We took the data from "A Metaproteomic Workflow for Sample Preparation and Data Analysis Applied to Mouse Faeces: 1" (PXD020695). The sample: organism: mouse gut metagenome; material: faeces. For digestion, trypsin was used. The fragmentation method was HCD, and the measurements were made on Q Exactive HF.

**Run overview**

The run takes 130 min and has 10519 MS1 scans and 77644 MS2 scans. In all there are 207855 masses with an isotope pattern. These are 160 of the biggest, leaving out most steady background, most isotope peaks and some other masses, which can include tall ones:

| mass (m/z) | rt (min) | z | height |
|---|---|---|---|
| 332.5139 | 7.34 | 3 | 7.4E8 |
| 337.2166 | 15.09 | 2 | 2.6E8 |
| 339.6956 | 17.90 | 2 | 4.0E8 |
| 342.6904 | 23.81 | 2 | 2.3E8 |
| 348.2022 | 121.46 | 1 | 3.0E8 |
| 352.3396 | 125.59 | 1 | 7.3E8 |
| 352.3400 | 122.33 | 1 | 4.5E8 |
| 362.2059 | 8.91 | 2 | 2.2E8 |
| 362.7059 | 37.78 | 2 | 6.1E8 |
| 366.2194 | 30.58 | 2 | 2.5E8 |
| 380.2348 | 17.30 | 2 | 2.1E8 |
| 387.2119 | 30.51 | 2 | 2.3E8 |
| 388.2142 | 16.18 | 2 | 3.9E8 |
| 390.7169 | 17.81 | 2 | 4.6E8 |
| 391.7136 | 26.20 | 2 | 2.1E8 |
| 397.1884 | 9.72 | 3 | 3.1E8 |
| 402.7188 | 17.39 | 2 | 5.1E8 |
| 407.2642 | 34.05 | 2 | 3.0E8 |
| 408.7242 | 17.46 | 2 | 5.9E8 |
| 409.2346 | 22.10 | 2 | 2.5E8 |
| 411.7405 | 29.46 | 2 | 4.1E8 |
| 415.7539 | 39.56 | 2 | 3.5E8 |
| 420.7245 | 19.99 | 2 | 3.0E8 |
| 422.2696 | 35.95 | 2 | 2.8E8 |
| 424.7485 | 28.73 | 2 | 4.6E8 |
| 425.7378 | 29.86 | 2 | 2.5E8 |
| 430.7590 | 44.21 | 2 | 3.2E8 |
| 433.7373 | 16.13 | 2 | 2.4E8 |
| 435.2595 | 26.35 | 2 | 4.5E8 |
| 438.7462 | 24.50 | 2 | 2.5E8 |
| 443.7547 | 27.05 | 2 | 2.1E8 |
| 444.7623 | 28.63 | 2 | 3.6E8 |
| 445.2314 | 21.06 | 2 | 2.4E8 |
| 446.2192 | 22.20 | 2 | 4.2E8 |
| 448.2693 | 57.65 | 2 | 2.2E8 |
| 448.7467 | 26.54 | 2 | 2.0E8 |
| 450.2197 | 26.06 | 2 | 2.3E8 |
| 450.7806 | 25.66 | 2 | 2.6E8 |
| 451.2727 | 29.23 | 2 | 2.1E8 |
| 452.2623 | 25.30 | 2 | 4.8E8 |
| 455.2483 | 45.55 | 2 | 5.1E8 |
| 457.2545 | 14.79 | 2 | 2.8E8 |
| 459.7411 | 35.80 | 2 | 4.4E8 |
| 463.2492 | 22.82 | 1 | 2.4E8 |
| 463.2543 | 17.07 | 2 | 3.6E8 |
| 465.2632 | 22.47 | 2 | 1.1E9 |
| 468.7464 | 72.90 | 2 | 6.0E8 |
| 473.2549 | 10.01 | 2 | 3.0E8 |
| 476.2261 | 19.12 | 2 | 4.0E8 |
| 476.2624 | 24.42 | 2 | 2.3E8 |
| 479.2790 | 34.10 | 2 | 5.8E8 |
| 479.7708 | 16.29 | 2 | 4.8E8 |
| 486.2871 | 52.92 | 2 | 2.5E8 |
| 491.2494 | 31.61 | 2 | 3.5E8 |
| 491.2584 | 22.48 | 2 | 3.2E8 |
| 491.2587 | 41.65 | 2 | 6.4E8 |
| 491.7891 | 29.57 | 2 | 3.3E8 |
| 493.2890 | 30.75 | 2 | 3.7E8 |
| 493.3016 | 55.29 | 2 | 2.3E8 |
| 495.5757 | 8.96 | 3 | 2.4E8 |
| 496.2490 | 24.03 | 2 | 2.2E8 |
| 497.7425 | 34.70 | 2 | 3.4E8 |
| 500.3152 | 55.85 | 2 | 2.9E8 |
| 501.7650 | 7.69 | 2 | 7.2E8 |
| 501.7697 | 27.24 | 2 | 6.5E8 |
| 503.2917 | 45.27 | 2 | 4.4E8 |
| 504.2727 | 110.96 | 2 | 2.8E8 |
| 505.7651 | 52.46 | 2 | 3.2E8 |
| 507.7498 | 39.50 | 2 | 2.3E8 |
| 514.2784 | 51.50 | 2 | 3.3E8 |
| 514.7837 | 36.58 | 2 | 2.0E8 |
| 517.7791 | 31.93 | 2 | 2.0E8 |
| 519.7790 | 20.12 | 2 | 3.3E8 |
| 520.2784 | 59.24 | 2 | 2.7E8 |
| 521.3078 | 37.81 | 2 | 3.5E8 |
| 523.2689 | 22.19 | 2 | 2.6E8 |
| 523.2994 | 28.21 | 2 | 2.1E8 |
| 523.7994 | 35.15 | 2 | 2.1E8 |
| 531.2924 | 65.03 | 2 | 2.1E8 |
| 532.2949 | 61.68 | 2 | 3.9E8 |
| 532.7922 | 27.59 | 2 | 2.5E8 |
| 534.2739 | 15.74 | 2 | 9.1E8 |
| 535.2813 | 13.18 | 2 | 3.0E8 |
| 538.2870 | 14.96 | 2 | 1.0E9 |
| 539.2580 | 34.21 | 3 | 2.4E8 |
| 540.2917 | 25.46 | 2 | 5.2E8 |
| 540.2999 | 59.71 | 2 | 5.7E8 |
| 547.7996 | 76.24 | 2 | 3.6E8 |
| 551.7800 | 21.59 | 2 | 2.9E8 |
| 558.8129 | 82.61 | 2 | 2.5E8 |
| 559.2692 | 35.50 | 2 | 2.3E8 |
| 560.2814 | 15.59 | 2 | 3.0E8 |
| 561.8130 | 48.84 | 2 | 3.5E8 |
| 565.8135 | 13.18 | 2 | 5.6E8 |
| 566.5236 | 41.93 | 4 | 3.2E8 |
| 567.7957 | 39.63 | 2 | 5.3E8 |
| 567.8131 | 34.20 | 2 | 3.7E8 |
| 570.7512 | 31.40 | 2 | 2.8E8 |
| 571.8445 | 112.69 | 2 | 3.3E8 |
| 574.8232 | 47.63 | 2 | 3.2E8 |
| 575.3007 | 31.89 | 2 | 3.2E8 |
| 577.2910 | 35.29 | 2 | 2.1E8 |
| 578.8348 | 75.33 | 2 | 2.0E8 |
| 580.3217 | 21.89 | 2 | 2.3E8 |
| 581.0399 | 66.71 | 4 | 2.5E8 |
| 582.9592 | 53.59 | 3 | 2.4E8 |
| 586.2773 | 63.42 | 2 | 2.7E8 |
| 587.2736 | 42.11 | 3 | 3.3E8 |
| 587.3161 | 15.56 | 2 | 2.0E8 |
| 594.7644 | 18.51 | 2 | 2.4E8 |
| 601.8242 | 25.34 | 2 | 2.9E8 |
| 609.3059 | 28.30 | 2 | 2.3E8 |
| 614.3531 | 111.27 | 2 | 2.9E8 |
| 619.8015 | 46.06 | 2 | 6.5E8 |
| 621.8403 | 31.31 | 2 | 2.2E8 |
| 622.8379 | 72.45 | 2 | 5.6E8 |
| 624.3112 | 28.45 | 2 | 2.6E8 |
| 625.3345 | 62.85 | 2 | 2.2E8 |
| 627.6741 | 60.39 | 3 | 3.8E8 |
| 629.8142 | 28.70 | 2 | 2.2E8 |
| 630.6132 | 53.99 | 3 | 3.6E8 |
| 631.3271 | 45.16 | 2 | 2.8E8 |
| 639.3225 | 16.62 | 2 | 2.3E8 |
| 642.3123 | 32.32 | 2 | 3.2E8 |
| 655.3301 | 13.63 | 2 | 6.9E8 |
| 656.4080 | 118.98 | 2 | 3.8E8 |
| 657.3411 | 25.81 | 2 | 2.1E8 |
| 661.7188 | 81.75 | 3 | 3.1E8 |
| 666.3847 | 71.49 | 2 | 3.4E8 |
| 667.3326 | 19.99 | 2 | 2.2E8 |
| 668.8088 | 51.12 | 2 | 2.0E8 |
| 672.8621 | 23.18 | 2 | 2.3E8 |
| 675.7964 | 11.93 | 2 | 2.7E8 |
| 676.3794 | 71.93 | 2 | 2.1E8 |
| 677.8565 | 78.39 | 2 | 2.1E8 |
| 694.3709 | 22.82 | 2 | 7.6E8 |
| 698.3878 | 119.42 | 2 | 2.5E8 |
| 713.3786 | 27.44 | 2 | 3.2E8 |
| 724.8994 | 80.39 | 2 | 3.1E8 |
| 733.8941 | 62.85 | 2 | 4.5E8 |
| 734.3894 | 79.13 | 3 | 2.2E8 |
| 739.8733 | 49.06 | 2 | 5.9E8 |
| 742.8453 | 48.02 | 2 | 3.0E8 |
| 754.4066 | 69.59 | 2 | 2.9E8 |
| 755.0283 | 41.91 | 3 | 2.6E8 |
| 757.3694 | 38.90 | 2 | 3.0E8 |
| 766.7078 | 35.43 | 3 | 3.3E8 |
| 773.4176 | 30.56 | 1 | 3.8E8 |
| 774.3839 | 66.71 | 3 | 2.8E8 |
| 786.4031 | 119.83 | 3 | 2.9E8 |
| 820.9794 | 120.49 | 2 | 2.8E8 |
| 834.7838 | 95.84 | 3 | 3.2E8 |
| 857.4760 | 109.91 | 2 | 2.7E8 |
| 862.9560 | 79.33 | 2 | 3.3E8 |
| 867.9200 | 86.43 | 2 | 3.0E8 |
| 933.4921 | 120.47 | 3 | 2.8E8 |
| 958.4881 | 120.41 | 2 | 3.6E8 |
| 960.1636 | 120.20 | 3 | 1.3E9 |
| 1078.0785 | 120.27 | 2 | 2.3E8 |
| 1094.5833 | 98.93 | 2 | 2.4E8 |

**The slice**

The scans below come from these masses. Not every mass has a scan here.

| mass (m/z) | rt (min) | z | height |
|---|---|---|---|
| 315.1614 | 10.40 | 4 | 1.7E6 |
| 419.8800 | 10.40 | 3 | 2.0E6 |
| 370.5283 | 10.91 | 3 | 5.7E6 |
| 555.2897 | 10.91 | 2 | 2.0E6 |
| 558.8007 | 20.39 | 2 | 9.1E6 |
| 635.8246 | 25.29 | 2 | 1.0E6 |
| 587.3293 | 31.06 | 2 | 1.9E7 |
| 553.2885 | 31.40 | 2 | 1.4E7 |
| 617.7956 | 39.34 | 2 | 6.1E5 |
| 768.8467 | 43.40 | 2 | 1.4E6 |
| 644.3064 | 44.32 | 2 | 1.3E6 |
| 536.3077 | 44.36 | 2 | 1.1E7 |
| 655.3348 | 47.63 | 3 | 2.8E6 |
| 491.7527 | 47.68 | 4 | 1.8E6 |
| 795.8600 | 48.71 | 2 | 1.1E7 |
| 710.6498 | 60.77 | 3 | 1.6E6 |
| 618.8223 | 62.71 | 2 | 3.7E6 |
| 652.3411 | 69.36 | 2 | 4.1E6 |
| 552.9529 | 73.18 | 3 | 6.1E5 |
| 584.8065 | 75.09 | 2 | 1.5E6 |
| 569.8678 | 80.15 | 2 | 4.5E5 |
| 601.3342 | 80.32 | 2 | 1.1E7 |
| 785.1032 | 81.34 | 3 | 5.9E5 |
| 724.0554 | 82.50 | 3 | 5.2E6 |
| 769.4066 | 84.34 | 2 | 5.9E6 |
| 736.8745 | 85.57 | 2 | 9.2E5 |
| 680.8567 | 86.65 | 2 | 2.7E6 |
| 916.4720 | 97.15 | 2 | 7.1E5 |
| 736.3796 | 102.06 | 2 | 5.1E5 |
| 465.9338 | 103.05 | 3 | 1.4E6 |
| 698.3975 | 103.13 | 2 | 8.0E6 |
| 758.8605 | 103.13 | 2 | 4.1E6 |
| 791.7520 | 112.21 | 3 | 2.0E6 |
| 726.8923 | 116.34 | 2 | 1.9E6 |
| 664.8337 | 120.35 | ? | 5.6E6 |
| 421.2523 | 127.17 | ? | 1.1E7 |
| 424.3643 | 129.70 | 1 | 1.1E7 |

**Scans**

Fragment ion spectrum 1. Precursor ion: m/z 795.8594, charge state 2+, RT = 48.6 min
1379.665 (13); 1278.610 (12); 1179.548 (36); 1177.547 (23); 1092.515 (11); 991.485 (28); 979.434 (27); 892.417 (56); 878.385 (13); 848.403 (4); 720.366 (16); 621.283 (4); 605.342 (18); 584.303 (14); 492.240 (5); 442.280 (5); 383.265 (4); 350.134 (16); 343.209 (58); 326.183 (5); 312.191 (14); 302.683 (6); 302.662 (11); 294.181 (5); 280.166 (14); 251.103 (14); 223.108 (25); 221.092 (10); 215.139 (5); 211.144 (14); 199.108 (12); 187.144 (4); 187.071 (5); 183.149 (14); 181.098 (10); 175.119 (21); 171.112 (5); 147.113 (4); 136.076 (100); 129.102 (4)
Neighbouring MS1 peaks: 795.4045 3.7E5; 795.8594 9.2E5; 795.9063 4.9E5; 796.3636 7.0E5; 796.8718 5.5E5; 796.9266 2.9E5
Ion assignments:
immonium Y	136.076
y1	175.119
int GE	187.071
int YG	221.092
a2	223.108
b2	251.103
y3-NH3	326.183
y3	343.209
int YGE	350.134
y4	442.280
y5	605.342
y6	720.366
y8	892.417
y9	991.485
y11	1177.547
Best hit: YSYGEVGDDYVPAR - 99%

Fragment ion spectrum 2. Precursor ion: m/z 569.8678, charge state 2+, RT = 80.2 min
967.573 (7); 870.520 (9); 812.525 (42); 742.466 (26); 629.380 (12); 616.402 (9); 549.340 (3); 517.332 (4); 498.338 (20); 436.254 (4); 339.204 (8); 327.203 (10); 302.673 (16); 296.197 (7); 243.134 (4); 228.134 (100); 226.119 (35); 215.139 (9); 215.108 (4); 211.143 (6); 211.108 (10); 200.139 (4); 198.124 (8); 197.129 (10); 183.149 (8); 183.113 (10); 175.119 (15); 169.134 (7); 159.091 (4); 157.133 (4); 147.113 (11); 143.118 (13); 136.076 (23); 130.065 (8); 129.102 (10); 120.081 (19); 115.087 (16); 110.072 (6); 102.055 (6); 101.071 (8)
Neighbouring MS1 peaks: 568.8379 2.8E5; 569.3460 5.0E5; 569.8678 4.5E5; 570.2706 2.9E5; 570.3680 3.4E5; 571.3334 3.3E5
Ion assignments: no ion series assigned
Best hit: none found

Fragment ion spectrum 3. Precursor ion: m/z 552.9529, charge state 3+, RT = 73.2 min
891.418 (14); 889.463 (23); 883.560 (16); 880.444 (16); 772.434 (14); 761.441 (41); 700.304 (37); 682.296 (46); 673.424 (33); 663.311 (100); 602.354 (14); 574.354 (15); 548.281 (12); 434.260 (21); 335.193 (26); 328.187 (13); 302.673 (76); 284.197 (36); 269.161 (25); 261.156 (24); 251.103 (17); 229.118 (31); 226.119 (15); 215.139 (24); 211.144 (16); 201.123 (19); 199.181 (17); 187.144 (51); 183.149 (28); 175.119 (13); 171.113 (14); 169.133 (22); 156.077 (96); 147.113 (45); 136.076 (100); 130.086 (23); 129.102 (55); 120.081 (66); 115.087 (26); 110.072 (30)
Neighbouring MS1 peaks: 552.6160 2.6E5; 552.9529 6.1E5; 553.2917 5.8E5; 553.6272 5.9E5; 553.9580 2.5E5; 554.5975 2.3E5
Ion assignments:
y1-H2O	129.102
y1-NH3	130.086
immonium Y	136.076
y1	147.113
y2	261.156
b4	548.281
y5	602.354
b5	663.311
y7	880.444
b7	891.418
Best hit: RLYDDIDYDLLNK with an M+1 precursor - 99%

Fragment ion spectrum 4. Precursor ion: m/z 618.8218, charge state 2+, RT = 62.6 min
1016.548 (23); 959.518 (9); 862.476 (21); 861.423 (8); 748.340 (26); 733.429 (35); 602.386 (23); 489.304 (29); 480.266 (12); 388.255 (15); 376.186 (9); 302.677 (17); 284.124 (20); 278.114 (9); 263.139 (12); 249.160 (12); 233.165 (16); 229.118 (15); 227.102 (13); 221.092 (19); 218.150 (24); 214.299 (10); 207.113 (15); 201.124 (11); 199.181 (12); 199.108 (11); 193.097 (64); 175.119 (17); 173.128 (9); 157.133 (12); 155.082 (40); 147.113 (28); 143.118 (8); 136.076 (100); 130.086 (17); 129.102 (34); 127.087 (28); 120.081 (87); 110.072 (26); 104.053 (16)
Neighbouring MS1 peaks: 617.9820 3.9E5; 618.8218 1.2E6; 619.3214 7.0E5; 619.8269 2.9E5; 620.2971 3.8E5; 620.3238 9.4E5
Ion assignments:
immonium M	104.053
int GP-CO	127.087
y1-H2O	129.102
y1-NH3	130.086
immonium Y	136.076
y1	147.113
int GP	155.082
a2	193.097
int PE-CO	199.108
y2-NH3	201.124
y2	218.150
b2	221.092
int PE	227.102
b3	278.114
int GPE	284.124
y4	388.255
y9++	480.266
y5	489.304
y6	602.386
y7	733.429
b7	748.340
y8	862.476
y9	959.518
y10	1016.548
Best hit: GYGPEMITGIAK - 99%

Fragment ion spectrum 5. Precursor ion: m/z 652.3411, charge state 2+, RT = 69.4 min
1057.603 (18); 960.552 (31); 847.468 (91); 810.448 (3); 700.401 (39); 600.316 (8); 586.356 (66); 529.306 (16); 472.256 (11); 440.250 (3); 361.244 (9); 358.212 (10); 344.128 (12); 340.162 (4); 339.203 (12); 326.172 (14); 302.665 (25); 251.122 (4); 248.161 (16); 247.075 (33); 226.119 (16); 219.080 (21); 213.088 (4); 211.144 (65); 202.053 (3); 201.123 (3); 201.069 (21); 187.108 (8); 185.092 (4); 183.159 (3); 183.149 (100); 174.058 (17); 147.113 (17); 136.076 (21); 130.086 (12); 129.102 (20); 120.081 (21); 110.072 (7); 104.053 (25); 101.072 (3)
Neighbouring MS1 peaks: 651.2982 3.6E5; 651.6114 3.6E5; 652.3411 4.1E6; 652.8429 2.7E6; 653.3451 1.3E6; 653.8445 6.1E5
Ion assignments:
immonium Q	101.072
immonium M	104.053
immonium F	120.081
y1-H2O	129.102
y1-NH3	130.086
y1	147.113
int PL-CO	183.149
int DP-CO	185.092
int PL	211.144
int DP	213.088
a2	219.080
int PQ	226.119
b2	247.075
y2	248.161
int DPL	326.172
int PQL	339.203
int NPQ	340.162
b3	344.128
int PLF	358.212
y3	361.244
int PQLT	440.250
int PLFN	472.256
y9++	529.306
y5	586.356
y6	700.401
y7	847.468
y8	960.552
y9	1057.603
Best hit: MDPLFNPQLTK - 99%

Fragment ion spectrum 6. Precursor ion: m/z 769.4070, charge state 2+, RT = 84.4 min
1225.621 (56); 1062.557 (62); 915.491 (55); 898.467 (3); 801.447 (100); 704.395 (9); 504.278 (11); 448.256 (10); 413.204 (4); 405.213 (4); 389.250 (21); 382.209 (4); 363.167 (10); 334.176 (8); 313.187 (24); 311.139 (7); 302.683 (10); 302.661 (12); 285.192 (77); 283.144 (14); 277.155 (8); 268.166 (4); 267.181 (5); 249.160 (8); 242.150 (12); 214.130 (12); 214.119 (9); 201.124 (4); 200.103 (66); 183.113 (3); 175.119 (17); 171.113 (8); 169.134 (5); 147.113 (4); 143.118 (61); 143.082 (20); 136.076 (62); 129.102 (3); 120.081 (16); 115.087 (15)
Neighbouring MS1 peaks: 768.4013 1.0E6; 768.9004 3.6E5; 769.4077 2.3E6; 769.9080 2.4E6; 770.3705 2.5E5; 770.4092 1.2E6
Ion assignments:
a2	115.087
immonium F	120.081
immonium Y	136.076
b2	143.082
int GI-CO	143.118
int GI	171.113
y1	175.119
int SL-H2O	183.113
b3	200.103
int SL	201.124
int AGI	242.150
int IY-CO	249.160
int IY	277.155
int YF-CO	283.144
a4	285.192
int YF	311.139
b4	313.187
int GIY	334.176
y3	389.250
int AGIY	405.213
int PSLD	413.204
y4	504.278
y6	704.395
y7	801.447
y8-NH3	898.467
y8	915.491
y9	1062.557
y10	1225.621
Best hit: AAGIYFNPSLDITR - 99%

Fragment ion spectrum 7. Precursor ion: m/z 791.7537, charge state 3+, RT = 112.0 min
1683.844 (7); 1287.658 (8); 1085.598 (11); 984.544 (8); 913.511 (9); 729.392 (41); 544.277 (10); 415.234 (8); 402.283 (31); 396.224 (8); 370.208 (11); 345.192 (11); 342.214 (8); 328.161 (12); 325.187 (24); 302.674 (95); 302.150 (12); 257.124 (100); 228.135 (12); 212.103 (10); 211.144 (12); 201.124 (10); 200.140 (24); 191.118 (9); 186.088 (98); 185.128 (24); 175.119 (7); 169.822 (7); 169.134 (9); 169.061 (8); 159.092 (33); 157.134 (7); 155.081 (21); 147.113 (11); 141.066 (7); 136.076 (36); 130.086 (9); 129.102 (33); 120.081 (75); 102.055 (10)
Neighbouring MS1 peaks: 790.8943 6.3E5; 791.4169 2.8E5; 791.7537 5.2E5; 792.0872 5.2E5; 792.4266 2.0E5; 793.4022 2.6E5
Ion assignments:
immonium E	102.055
immonium F	120.081
y1-H2O	129.102
y1-NH3	130.086
y1	147.113
int PG	155.081
int AI-CO	157.134
b2-NH3	169.061
int AI	185.128
b2	186.088
int LP	211.144
b3	257.124
int PGF	302.150
a4	342.214
b4	370.208
y3	402.283
int PGFI	415.234
int PGFIE	544.277
y6	729.392
y8	913.511
y9	984.544
y10	1085.598
Best hit: ANAIAPGFIETAMTAALPDDVRK with an M+1 precursor - 90%

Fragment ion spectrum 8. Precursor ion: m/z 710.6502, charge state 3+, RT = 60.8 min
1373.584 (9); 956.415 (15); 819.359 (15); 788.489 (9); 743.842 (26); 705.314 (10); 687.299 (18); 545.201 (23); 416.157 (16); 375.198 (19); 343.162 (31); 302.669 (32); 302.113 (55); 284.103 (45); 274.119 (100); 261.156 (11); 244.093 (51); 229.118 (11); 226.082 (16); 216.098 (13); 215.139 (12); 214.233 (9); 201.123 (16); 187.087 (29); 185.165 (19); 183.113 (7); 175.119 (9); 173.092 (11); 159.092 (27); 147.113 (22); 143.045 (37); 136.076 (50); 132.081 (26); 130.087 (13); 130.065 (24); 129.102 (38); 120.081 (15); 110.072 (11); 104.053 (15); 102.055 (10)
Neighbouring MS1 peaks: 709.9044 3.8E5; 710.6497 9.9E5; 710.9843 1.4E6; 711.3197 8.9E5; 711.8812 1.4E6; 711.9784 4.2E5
Ion assignments:
immonium E	102.055
immonium M	104.053
immonium H	110.072
y1-H2O	129.102
y1-NH3	130.087
y1	147.113
immonium W	159.092
int EV-CO	201.123
int NT	216.098
int NE-H2O	226.082
int EV	229.118
int NE	244.093
y2	261.156
a2	274.119
b2-H2O	284.103
b2	302.113
int NEV	343.162
y3	375.198
b3	416.157
b4	545.201
y12++	687.299
y6	705.314
y13++	743.842
y7	819.359
y8	956.415
y12	1373.584
Best hit: DWNEVIGMTQHNTNDNNK - 99%

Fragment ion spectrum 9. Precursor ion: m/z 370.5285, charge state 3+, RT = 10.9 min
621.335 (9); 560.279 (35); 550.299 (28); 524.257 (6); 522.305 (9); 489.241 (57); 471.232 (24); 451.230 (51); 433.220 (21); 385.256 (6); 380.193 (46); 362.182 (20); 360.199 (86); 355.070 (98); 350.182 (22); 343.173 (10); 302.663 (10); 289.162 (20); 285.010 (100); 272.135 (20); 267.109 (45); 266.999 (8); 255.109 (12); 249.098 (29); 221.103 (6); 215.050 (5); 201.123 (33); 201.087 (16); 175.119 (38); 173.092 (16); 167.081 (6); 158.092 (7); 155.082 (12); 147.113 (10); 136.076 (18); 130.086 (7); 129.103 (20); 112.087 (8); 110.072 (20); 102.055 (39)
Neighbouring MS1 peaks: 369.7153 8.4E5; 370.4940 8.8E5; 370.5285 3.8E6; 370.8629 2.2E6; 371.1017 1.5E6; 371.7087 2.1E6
Ion assignments:
a1	102.055
immonium H	110.072
immonium R-NH3	112.087
y1-NH3	158.092
int AE-CO	173.092
y1	175.119
int AE	201.087
b2-H2O	249.098
b2	267.109
y2-NH3	272.135
y2	289.162
y3-NH3	343.173
y3	360.199
b3-H2O	362.182
b3	380.193
b4-H2O	433.220
b4	451.230
y4-H2O	471.232
y4	489.241
a5	522.305
b5	550.299
y5	560.279
b6	621.335
Best hit: EHIAVAEANR - 99%

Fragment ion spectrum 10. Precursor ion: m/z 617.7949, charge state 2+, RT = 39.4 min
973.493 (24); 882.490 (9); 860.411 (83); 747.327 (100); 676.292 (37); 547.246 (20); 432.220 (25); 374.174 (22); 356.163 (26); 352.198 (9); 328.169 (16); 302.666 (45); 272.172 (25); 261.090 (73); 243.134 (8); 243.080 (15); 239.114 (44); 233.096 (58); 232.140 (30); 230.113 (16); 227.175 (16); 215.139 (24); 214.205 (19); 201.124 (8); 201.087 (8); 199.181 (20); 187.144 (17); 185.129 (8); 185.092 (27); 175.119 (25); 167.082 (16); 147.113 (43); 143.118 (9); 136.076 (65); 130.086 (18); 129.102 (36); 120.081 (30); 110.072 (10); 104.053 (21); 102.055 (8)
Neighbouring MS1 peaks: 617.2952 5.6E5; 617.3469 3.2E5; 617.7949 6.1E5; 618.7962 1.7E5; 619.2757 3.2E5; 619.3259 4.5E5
Ion assignments:
a1	102.055
immonium M	104.053
y1	175.119
int LA	185.129
int IL-CO	199.181
int IL	227.175
y2	232.140
a2	233.096
b2-H2O	243.080
b2	261.090
b3-H2O	356.163
b3	374.174
y6	676.292
y7	747.327
y8	860.411
y9	973.493
Best hit: EMILAADEEGR with an M+1 precursor - 99%

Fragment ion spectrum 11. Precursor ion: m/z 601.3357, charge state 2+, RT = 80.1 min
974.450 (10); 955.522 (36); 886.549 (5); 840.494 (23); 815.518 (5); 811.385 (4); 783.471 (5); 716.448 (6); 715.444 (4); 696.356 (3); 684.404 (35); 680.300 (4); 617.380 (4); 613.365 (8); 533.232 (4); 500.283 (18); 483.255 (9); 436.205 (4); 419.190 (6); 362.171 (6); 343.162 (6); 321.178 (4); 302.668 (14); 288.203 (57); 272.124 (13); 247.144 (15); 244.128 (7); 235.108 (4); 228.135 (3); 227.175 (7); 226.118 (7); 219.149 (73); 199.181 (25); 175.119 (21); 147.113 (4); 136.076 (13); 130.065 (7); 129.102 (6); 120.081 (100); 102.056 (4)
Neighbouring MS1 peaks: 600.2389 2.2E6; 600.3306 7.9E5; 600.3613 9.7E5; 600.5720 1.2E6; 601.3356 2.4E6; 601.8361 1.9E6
Ion assignments:
immonium F	120.081
y1	175.119
a2	219.149
int GVA	228.135
b2	247.144
int VDG	272.124
y2	288.203
int DGVA	343.162
b3	362.171
b4	419.190
y4-NH3	483.255
y4	500.283
y5	613.365
y6	684.404
y7	783.471
y8	840.494
y9	955.522
Best hit: FVDGVAIPDLR - 99%

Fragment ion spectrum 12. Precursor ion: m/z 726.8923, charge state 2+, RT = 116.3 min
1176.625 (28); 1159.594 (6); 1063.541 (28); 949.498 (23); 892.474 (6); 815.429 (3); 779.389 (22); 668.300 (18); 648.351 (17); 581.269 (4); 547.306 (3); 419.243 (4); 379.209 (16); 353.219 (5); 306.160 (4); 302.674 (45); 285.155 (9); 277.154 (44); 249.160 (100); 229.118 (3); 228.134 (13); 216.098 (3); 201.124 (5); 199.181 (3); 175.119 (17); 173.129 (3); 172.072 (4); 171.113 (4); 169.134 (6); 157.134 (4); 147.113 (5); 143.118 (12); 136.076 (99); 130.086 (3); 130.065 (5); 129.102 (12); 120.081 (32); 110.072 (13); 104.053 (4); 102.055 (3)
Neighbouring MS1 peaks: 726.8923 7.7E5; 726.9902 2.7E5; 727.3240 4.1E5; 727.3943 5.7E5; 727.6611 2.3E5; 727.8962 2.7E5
Ion assignments:
immonium M	104.053
immonium Y	136.076
int GL-CO	143.118
int GL	171.113
int NG	172.072
y1	175.119
int LN	228.134
a2	249.160
b2	277.154
int LNG	285.155
y2	306.160
y3	419.243
y4	547.306
y5	648.351
y6	779.389
y7	892.474
y8	949.498
y9	1063.541
y10-NH3	1159.594
y10	1176.625
Best hit: YILNGLMTQLMR - 99%

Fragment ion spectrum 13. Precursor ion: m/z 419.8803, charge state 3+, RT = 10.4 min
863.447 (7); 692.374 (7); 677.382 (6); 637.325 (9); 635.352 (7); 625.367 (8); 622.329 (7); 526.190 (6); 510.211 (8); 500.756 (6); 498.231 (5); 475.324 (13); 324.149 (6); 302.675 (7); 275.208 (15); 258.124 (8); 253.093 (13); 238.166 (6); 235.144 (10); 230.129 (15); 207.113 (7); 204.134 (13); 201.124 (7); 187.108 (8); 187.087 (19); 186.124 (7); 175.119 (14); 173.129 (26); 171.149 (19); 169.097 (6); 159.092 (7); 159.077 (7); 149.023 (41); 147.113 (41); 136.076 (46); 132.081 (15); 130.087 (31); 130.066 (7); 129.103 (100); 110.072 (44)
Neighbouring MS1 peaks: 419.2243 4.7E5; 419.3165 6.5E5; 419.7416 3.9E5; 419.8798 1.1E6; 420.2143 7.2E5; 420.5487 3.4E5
Ion assignments:
immonium H	110.072
y1-H2O	129.103
y1-NH3	130.087
y1	147.113
immonium W	159.092
a2	230.129
y4++	238.166
b2	258.124
y2	275.208
y4	475.324
y9++	500.756
b4	510.211
y6	677.382
y8	863.447
Best hit: AWHDASDSIKK - 99%

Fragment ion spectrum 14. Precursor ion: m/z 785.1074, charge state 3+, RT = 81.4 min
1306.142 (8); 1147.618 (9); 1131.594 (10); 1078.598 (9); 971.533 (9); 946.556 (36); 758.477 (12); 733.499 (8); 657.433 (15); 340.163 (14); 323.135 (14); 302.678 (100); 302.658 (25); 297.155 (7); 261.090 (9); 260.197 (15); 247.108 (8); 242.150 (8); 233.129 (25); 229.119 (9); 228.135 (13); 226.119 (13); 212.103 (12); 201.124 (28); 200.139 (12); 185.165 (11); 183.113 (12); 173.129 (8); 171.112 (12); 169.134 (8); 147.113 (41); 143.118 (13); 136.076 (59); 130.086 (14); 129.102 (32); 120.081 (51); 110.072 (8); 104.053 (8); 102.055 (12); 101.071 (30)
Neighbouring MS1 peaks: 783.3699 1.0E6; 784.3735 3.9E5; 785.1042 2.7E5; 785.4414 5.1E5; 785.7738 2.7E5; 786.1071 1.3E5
Ion assignments: no ion series assigned
Best hit: unknown

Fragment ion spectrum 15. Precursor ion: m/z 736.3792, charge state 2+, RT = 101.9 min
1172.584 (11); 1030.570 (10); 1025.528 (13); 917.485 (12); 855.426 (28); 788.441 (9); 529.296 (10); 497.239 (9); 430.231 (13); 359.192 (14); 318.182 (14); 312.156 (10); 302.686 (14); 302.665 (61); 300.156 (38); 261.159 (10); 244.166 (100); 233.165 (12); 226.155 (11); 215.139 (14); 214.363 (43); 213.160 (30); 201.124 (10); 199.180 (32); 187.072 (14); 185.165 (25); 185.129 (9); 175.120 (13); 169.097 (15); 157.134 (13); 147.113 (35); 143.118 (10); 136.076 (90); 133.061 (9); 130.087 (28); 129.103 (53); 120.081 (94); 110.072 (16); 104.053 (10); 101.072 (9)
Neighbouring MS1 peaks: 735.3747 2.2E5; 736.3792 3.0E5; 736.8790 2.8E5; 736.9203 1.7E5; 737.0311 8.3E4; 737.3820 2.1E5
Ion assignments:
immonium F	120.081
y1-H2O	129.103
y1-NH3	130.087
immonium Y	136.076
y1	147.113
b2	187.072
y2-H2O	226.155
int LF-CO	233.165
y2	244.166
int LF	261.159
b3	300.156
int LFG	318.182
y3	359.192
y4	430.231
int GLYY	497.239
y5	529.296
y7	855.426
y9	1025.528
Best hit: ADLFGLYYVADPK - 99%

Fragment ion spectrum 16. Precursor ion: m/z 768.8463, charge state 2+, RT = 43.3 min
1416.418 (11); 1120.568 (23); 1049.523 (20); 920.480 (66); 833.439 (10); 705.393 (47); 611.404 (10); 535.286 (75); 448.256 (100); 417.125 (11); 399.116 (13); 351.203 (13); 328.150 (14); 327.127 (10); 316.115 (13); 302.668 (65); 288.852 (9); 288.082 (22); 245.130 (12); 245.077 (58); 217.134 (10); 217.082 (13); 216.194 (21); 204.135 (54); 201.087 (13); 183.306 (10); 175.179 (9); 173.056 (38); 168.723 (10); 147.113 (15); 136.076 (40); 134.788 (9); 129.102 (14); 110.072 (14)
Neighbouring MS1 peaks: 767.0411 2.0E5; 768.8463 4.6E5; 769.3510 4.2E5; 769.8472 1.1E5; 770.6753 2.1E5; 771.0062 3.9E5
Ion assignments:
y1-H2O	129.102
y1	147.113
b2	173.056
int EA	201.087
y2	204.135
int ES	217.082
int PF-CO	217.134
int DE	245.077
int PF	245.130
b3	288.082
int DEA	316.115
y3	351.203
b4-H2O	399.116
b4	417.125
y4	448.256
y5	535.286
y7	705.393
y9	920.480
y10	1049.523
y11	1120.568
Best hit: GDDEAESQGLSPFGK - 99%

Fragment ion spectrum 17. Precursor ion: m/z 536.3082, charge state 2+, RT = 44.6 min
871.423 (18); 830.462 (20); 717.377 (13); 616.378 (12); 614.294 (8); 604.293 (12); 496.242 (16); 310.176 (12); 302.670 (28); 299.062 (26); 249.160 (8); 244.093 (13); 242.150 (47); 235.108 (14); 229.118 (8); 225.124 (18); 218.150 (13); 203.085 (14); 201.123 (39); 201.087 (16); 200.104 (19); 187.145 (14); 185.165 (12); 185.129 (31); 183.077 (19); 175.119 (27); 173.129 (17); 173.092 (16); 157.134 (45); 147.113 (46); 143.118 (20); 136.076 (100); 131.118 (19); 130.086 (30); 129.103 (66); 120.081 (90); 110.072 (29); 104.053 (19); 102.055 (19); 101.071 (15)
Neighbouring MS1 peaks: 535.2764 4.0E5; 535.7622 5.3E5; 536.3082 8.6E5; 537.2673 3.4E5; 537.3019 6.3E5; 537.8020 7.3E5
Ion assignments:
immonium Q	101.071
y1-H2O	129.103
y1-NH3	130.086
y1	147.113
b2-NH3	225.124
b2	242.150
y6	604.293
y7	717.377
y8	830.462
Best hit: IQIIGADVDK - 90%

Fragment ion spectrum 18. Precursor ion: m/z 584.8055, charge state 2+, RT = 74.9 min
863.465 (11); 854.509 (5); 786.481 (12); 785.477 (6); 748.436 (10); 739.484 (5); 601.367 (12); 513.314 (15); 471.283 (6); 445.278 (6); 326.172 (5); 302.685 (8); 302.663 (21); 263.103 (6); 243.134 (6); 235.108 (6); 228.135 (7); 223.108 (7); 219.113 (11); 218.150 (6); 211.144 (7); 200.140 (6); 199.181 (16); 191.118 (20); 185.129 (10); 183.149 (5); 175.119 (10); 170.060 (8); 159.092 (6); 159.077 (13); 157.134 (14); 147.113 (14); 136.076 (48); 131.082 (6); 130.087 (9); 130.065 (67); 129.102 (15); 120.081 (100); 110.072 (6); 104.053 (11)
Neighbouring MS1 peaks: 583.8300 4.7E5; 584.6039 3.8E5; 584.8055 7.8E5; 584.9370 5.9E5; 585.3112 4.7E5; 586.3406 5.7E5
Ion assignments:
immonium F	120.081
y1-H2O	129.102
y1-NH3	130.087
a2	131.082
y1	147.113
b2	159.077
y2-H2O	200.140
y2	218.150
y4	445.278
y6	601.367
y7	748.436
y8	863.465
Best hit: TGFDFGVNIAK - 99%

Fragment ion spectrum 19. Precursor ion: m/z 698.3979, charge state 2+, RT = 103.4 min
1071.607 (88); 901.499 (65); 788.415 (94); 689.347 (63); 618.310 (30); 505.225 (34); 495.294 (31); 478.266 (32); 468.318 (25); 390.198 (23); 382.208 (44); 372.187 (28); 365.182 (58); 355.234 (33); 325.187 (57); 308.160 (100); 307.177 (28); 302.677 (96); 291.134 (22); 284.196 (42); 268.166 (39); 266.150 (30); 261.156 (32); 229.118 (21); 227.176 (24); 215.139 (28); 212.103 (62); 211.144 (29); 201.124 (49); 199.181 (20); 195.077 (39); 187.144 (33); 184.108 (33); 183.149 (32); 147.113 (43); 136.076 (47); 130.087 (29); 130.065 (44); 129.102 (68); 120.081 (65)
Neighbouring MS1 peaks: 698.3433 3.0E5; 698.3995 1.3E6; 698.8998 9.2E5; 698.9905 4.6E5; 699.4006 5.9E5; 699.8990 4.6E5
Ion assignments:
y1-H2O	129.102
y1-NH3	130.087
y1	147.113
int PL-CO	183.149
a2	184.108
b2-NH3	195.077
int LI-CO	199.181
int LD-CO	201.124
int PL	211.144
b2	212.103
int LI	227.176
int LD	229.118
y2	261.156
int PLG	268.166
int LGL	284.196
b3-H2O	307.177
b3-NH3	308.160
b3	325.187
b4-NH3	365.182
y3-H2O	372.187
b4	382.208
y3	390.198
b5-NH3	478.266
b5	495.294
y4	505.225
y5	618.310
y6	689.347
y7	788.415
y8	901.499
y10	1071.607
Best hit: NPLGLIVALDENK - 99%

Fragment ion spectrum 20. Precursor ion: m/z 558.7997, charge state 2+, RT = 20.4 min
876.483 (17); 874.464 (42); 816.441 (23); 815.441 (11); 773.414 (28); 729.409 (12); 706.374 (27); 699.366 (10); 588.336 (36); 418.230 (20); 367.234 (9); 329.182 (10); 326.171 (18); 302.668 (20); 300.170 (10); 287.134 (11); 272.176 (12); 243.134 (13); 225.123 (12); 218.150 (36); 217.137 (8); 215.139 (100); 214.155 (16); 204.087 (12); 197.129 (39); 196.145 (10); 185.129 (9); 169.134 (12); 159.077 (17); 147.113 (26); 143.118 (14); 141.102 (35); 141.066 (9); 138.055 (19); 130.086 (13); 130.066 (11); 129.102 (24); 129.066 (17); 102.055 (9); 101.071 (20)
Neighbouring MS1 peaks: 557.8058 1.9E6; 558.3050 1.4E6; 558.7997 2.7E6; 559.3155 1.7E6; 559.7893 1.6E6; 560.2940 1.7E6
Ion assignments:
immonium Q	101.071
a1	102.055
y1-H2O	129.102
y1-NH3	130.086
int TG-H2O	141.066
y1	147.113
int TG	159.077
int LA	185.129
a2	215.139
y2	218.150
b2-H2O	225.123
b2	243.134
int TGQ	287.134
b3-H2O	326.171
y3-H2O	329.182
y4	418.230
y6	588.336
b7	699.366
y8	773.414
y9	874.464
Best hit: EITGQGLAEAK - 99%

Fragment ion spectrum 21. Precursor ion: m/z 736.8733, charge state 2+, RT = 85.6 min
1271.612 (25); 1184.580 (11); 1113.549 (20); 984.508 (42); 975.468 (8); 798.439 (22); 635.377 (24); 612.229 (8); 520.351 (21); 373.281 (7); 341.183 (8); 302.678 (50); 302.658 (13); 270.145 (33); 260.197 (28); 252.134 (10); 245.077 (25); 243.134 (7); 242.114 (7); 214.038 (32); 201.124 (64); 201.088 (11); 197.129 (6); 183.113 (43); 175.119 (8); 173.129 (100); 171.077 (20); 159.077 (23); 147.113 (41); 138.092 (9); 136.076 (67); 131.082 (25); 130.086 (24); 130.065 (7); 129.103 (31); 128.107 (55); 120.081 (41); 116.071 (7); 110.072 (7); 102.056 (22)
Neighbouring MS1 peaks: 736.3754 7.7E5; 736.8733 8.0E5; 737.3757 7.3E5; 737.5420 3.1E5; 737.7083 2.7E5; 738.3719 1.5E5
Ion assignments:
immonium E	102.056
immonium F	120.081
y1-H2O	129.103
y1-NH3	130.086
int SA-CO	131.082
immonium Y	136.076
y1	147.113
int SA	159.077
a2	173.129
b2-H2O	183.113
int AE	201.088
b2	201.124
int ED	245.077
y2	260.197
b3-H2O	270.145
b4-H2O	341.183
y3	373.281
y4	520.351
y5	635.377
y6	798.439
y8	984.508
y9	1113.549
y10	1184.580
y11	1271.612
Best hit: VTSAEDAYDFILK with an M+1 precursor - 99%

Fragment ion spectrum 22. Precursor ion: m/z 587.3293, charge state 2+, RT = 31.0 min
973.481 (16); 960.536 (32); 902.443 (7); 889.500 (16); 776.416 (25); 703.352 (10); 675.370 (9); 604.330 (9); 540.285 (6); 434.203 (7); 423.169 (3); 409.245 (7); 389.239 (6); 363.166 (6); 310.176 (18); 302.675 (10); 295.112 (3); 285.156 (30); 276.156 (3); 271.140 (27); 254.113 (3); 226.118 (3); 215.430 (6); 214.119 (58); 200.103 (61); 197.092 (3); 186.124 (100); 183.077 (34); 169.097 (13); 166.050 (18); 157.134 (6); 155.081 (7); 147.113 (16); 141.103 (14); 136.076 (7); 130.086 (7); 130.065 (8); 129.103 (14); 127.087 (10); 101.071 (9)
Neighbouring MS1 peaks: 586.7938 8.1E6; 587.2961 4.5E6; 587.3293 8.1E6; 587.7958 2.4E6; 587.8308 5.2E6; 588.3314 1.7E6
Ion assignments:
immonium Q	101.071
y1-H2O	129.103
y1-NH3	130.086
y1	147.113
a2	186.124
b2-NH3	197.092
b2	214.119
y2	276.156
b3	285.156
y3	389.239
y5	604.330
y6	675.370
y7	776.416
y8	889.500
y9	960.536
Best hit: NVAITASQLEK - 99%

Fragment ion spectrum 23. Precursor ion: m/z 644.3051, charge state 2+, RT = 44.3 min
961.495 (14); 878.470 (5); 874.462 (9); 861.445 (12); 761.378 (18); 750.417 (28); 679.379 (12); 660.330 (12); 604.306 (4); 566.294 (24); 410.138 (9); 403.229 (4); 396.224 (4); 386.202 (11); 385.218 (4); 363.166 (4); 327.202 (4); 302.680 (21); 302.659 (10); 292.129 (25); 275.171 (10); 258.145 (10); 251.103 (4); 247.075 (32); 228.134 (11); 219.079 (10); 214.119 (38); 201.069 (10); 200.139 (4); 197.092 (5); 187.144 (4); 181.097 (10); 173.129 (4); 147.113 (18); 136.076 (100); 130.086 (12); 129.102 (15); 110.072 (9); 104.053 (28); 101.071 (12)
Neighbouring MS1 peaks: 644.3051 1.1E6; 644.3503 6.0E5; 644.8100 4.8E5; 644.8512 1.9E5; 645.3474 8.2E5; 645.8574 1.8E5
Ion assignments:
immonium Q	101.071
immonium M	104.053
y1-H2O	129.102
y1-NH3	130.086
immonium Y	136.076
y1	147.113
a2	219.079
b2	247.075
y2-NH3	258.145
y2	275.171
int YQ	292.129
int YQA	363.166
y3-H2O	385.218
y3-NH3	386.202
y3	403.229
b3	410.138
y4	566.294
y5	679.379
y6	750.417
y7-NH3	861.445
y7	878.470
Best hit: MDYQALYQQK - 99%

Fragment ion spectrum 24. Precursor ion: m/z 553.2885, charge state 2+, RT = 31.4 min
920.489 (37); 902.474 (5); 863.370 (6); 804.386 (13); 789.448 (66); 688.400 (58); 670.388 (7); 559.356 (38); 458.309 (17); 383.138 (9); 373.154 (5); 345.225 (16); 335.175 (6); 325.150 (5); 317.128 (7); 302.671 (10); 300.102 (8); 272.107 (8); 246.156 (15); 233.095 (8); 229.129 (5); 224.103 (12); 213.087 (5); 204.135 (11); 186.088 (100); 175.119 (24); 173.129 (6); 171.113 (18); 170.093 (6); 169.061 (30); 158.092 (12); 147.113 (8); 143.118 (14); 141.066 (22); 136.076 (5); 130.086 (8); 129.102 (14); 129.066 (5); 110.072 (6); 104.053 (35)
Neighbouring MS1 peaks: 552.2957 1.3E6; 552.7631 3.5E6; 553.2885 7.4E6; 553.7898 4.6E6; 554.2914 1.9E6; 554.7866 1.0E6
Ion assignments:
immonium M	104.053
int VA-CO	143.118
a2	158.092
b2-NH3	169.061
int VA	171.113
y1	175.119
b2	186.088
y2-NH3	229.129
int MT	233.095
y2	246.156
b3-NH3	300.102
b3	317.128
y3	345.225
y4	458.309
y5	559.356
y6-H2O	670.388
y6	688.400
y7	789.448
y8-H2O	902.474
y8	920.489
Best hit: ANMTETLVAR - 99%

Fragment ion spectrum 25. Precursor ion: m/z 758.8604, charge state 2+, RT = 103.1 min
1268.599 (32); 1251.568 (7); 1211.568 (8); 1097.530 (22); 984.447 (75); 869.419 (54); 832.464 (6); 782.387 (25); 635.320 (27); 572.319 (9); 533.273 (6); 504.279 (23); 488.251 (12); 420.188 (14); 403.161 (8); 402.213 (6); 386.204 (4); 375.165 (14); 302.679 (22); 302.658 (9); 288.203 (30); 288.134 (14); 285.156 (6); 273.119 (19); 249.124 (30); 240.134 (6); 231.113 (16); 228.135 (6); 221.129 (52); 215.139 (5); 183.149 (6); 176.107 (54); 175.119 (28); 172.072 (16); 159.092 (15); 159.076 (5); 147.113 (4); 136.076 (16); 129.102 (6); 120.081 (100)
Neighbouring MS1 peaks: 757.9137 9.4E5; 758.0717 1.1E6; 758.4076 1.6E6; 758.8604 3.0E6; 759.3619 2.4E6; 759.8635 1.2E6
Ion assignments:
immonium F	120.081
int TG	159.076
int GN	172.072
y1	175.119
a2	221.129
int NL	228.135
b2-H2O	231.113
b2	249.124
int TGN	273.119
int GNL	285.156
b3-H2O	288.134
y2	288.203
int TGNL	386.204
b4-NH3	403.161
b4	420.188
y4	504.279
b5	533.273
y5	635.320
y6	782.387
y7	869.419
y8	984.447
y9	1097.530
y10	1211.568
y11-NH3	1251.568
y11	1268.599
Best hit: FTGNLDSFMSELR - 99%

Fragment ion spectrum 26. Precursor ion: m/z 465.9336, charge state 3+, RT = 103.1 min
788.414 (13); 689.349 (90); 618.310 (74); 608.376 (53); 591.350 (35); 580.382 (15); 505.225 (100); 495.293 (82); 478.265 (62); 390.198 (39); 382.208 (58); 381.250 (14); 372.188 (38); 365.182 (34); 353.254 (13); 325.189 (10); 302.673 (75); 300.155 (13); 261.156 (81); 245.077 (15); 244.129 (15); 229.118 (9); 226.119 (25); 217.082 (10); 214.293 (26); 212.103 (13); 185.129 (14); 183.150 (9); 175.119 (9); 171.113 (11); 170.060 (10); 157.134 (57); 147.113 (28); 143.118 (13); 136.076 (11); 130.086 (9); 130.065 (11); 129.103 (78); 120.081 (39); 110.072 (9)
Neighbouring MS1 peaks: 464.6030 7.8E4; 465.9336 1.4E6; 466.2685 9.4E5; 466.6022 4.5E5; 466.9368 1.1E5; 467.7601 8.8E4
Same neutral mass as scan 19, at another charge and at about the same time. Recurring here: scan 19's b5, y1, y2, y3, y4, y5, y6 and y7.
Ion assignments:
y1-H2O	129.103
y1-NH3	130.086
int LG-CO	143.118
y1	147.113
int AL-CO	157.134
int LG	171.113
int AL	185.129
b2	212.103
int DE-CO	217.082
int LD	229.118
y2-NH3	244.129
int DE	245.077
y2	261.156
int ALD	300.155
b3	325.189
b4-NH3	365.182
y3-H2O	372.188
int PLGL	381.250
b4	382.208
y3	390.198
b5-NH3	478.265
b5	495.293
y4	505.225
a6	580.382
b6-NH3	591.350
b6	608.376
y5	618.310
y6	689.349
y7	788.414
Best hit: NPLGLIVALDENK - 99%

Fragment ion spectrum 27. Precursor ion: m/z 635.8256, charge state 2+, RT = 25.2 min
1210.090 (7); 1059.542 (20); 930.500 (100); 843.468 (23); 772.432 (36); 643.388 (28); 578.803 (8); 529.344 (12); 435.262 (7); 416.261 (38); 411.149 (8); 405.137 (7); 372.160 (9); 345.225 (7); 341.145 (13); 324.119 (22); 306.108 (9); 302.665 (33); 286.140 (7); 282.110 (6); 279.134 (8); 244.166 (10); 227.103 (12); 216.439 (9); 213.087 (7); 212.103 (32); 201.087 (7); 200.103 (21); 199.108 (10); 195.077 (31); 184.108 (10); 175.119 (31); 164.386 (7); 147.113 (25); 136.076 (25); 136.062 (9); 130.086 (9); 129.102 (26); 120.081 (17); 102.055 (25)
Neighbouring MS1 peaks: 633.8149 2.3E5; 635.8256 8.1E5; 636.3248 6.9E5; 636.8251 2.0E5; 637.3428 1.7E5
Ion assignments:
immonium E	102.055
y1	175.119
a2	184.108
b2-NH3	195.077
int PE-CO	199.108
int AE	201.087
b2	212.103
int PE	227.103
b3-NH3	324.119
b3	341.145
y3	345.225
b4-NH3	411.149
y4	416.261
y5	529.344
y11++	578.803
y6	643.388
y7	772.432
y8	843.468
y9	930.500
y10	1059.542
Best hit: NPESAENIAAVR - 99%

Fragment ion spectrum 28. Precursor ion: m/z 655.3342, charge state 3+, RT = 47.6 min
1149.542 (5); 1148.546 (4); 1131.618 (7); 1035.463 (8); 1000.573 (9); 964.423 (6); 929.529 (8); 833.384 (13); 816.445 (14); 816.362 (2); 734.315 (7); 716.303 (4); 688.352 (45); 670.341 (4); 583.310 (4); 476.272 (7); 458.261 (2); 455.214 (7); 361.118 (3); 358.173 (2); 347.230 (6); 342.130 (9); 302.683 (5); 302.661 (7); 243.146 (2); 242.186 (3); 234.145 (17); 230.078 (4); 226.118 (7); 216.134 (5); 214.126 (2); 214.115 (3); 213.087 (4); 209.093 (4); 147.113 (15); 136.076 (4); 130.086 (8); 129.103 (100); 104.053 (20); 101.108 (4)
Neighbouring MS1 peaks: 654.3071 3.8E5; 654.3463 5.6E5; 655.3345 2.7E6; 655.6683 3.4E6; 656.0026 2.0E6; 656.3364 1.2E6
Ion assignments:
a1	101.108
immonium M	104.053
y1-H2O	129.103
y1-NH3	130.086
y1	147.113
int PD	213.087
y2-H2O	216.134
b2-NH3	226.118
int ND	230.078
y2	234.145
int IK	242.186
b2	243.146
int PDE	342.130
y3	347.230
b3	358.173
int NDM	361.118
int PDEL	455.214
y4-H2O	458.261
y4	476.272
y6-H2O	670.341
y6	688.352
b7-H2O	716.303
b7	734.315
b8-NH3	816.362
y7	816.445
b8	833.384
y8	929.529
b9	964.423
y9	1000.573
b10	1035.463
y10	1131.618
b11	1148.546
b11 isotope	1149.542
Best hit: KNDMTGSVMAIKPDELSK - 99%

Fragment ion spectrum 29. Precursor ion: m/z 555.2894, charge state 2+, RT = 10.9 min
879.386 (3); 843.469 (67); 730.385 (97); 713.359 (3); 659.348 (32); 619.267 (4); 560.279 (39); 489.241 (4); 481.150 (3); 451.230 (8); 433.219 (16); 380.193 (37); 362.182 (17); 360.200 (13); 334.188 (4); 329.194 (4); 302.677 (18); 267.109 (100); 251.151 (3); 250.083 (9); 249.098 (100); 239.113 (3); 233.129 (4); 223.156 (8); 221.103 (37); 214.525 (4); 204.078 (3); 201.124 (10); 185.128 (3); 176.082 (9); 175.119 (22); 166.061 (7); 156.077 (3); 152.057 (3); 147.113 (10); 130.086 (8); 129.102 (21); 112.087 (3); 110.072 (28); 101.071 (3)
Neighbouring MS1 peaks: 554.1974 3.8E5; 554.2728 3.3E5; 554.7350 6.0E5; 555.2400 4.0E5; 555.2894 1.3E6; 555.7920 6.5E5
The same neutral mass as scan 9, in a different charge state and at about the same time. Recurring here: scan 9's b2, b3, b4, y1, y3, y4 and y5.
Ion assignments:
immonium H	110.072
immonium R-NH3	112.087
y1	175.119
int IA	185.128
int HI-CO	223.156
a2	239.113
b2-H2O	249.098
int HI	251.151
b2	267.109
y3	360.200
b3-H2O	362.182
b3	380.193
b4-H2O	433.219
b4	451.230
y4	489.241
y5	560.279
y6	659.348
y7-NH3	713.359
y7	730.385
y8	843.469
Best hit: EHIAVAEANR - 99%

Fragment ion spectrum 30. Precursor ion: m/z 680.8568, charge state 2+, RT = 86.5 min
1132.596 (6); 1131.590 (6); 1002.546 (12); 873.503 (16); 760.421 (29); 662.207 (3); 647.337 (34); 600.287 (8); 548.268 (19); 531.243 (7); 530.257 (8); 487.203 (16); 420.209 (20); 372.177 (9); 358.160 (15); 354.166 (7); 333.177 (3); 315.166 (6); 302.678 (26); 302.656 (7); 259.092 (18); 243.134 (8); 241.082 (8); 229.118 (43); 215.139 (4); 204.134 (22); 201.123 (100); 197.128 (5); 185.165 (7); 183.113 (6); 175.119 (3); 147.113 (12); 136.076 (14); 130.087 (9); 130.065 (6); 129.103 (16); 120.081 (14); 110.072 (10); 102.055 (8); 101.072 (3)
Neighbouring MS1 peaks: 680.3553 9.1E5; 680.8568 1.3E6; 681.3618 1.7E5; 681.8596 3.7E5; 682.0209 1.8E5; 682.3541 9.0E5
Ion assignments:
immonium Q	101.072
immonium E	102.055
y1-H2O	129.103
y1-NH3	130.087
y1	147.113
a2	201.123
y2	204.134
int LE-CO	215.139
b2	229.118
int EE-H2O	241.082
int LE	243.134
int EE	259.092
y3-H2O	315.166
y3	333.177
int LEE-H2O	354.166
b3	358.160
int LEE	372.177
y4	420.209
b4	487.203
y5-H2O	530.257
y5-NH3	531.243
y5	548.268
b5	600.287
y6	647.337
y7	760.421
y8	873.503
y9	1002.546
y10	1131.590
y10 isotope	1132.596
Best hit: DLEELLVQSEGK with an M+1 precursor - 99%

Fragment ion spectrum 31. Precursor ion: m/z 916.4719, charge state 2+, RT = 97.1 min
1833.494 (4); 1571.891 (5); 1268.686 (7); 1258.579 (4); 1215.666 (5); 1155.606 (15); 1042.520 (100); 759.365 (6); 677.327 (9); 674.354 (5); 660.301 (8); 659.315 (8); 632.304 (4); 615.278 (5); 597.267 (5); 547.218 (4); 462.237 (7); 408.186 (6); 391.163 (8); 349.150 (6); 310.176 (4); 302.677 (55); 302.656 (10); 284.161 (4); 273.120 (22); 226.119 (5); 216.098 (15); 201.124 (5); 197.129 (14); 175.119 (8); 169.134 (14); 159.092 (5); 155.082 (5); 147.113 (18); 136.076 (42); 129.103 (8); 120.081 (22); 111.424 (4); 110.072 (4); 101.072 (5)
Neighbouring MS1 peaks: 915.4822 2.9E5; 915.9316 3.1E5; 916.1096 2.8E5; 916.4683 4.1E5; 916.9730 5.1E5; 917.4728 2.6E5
Ion assignments: no ion series assigned
Best hit: unknown

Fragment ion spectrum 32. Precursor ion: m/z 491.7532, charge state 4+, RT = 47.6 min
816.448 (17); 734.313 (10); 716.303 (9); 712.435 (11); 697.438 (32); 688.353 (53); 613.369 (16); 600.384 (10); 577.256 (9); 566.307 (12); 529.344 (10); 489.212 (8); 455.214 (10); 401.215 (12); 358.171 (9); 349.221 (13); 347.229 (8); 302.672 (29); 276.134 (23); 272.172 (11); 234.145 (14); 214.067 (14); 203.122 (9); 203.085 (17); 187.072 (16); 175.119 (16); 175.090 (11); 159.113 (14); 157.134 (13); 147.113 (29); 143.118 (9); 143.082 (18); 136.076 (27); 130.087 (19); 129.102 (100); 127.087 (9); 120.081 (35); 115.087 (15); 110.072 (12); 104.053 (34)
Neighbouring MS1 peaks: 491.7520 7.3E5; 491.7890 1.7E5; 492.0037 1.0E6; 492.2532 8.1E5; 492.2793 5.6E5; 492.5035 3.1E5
Same neutral mass as scan 28, in a different charge state and at about the same time. Shared peaks include that scan's b3, b7, y1, y2, y3, y6 and y7.
Ion assignments:
immonium M	104.053
y1-H2O	129.102
y1-NH3	130.087
y1	147.113
y2	234.145
y3	347.229
b3	358.171
int PDEL	455.214
b4	489.212
y10++	566.307
y6	688.353
b7-H2O	716.303
b7	734.313
y7	816.448
Best hit: KNDMTGSVMAIKPDELSK - 99%

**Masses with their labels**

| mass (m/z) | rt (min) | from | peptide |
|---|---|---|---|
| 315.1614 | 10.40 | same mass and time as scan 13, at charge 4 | AWHDASDSIKK |
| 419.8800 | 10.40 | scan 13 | AWHDASDSIKK |
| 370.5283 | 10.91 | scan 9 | EHIAVAEANR |
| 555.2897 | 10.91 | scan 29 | EHIAVAEANR |
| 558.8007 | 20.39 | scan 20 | EITGQGLAEAK |
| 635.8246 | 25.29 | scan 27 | NPESAENIAAVR |
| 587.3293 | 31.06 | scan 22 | NVAITASQLEK |
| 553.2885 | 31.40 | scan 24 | ANMTETLVAR |
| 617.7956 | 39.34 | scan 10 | EMILAADEEGR with an M+1 precursor |
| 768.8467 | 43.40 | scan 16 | GDDEAESQGLSPFGK |
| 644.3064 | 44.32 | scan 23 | MDYQALYQQK |
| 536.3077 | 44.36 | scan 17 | IQIIGADVDK |
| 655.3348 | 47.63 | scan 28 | KNDMTGSVMAIKPDELSK |
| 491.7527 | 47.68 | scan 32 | KNDMTGSVMAIKPDELSK |
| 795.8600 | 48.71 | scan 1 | YSYGEVGDDYVPAR |
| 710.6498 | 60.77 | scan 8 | DWNEVIGMTQHNTNDNNK |
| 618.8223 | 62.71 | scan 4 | GYGPEMITGIAK |
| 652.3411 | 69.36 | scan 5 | MDPLFNPQLTK |
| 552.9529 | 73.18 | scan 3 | RLYDDIDYDLLNK with an M+1 precursor |
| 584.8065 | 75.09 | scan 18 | TGFDFGVNIAK |
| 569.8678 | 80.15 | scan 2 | no label |
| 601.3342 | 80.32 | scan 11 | FVDGVAIPDLR |
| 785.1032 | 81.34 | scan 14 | no label |
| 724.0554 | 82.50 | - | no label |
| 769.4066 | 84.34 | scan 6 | AAGIYFNPSLDITR |
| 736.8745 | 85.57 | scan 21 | VTSAEDAYDFILK with an M+1 precursor |
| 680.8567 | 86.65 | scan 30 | DLEELLVQSEGK with an M+1 precursor |
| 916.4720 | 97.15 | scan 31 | no label |
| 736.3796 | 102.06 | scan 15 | ADLFGLYYVADPK |
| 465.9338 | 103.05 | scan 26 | NPLGLIVALDENK |
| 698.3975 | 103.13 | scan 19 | NPLGLIVALDENK |
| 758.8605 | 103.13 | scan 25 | FTGNLDSFMSELR |
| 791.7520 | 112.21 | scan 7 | ANAIAPGFIETAMTAALPDDVRK with an M+1 precursor |
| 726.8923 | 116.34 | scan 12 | YILNGLMTQLMR |
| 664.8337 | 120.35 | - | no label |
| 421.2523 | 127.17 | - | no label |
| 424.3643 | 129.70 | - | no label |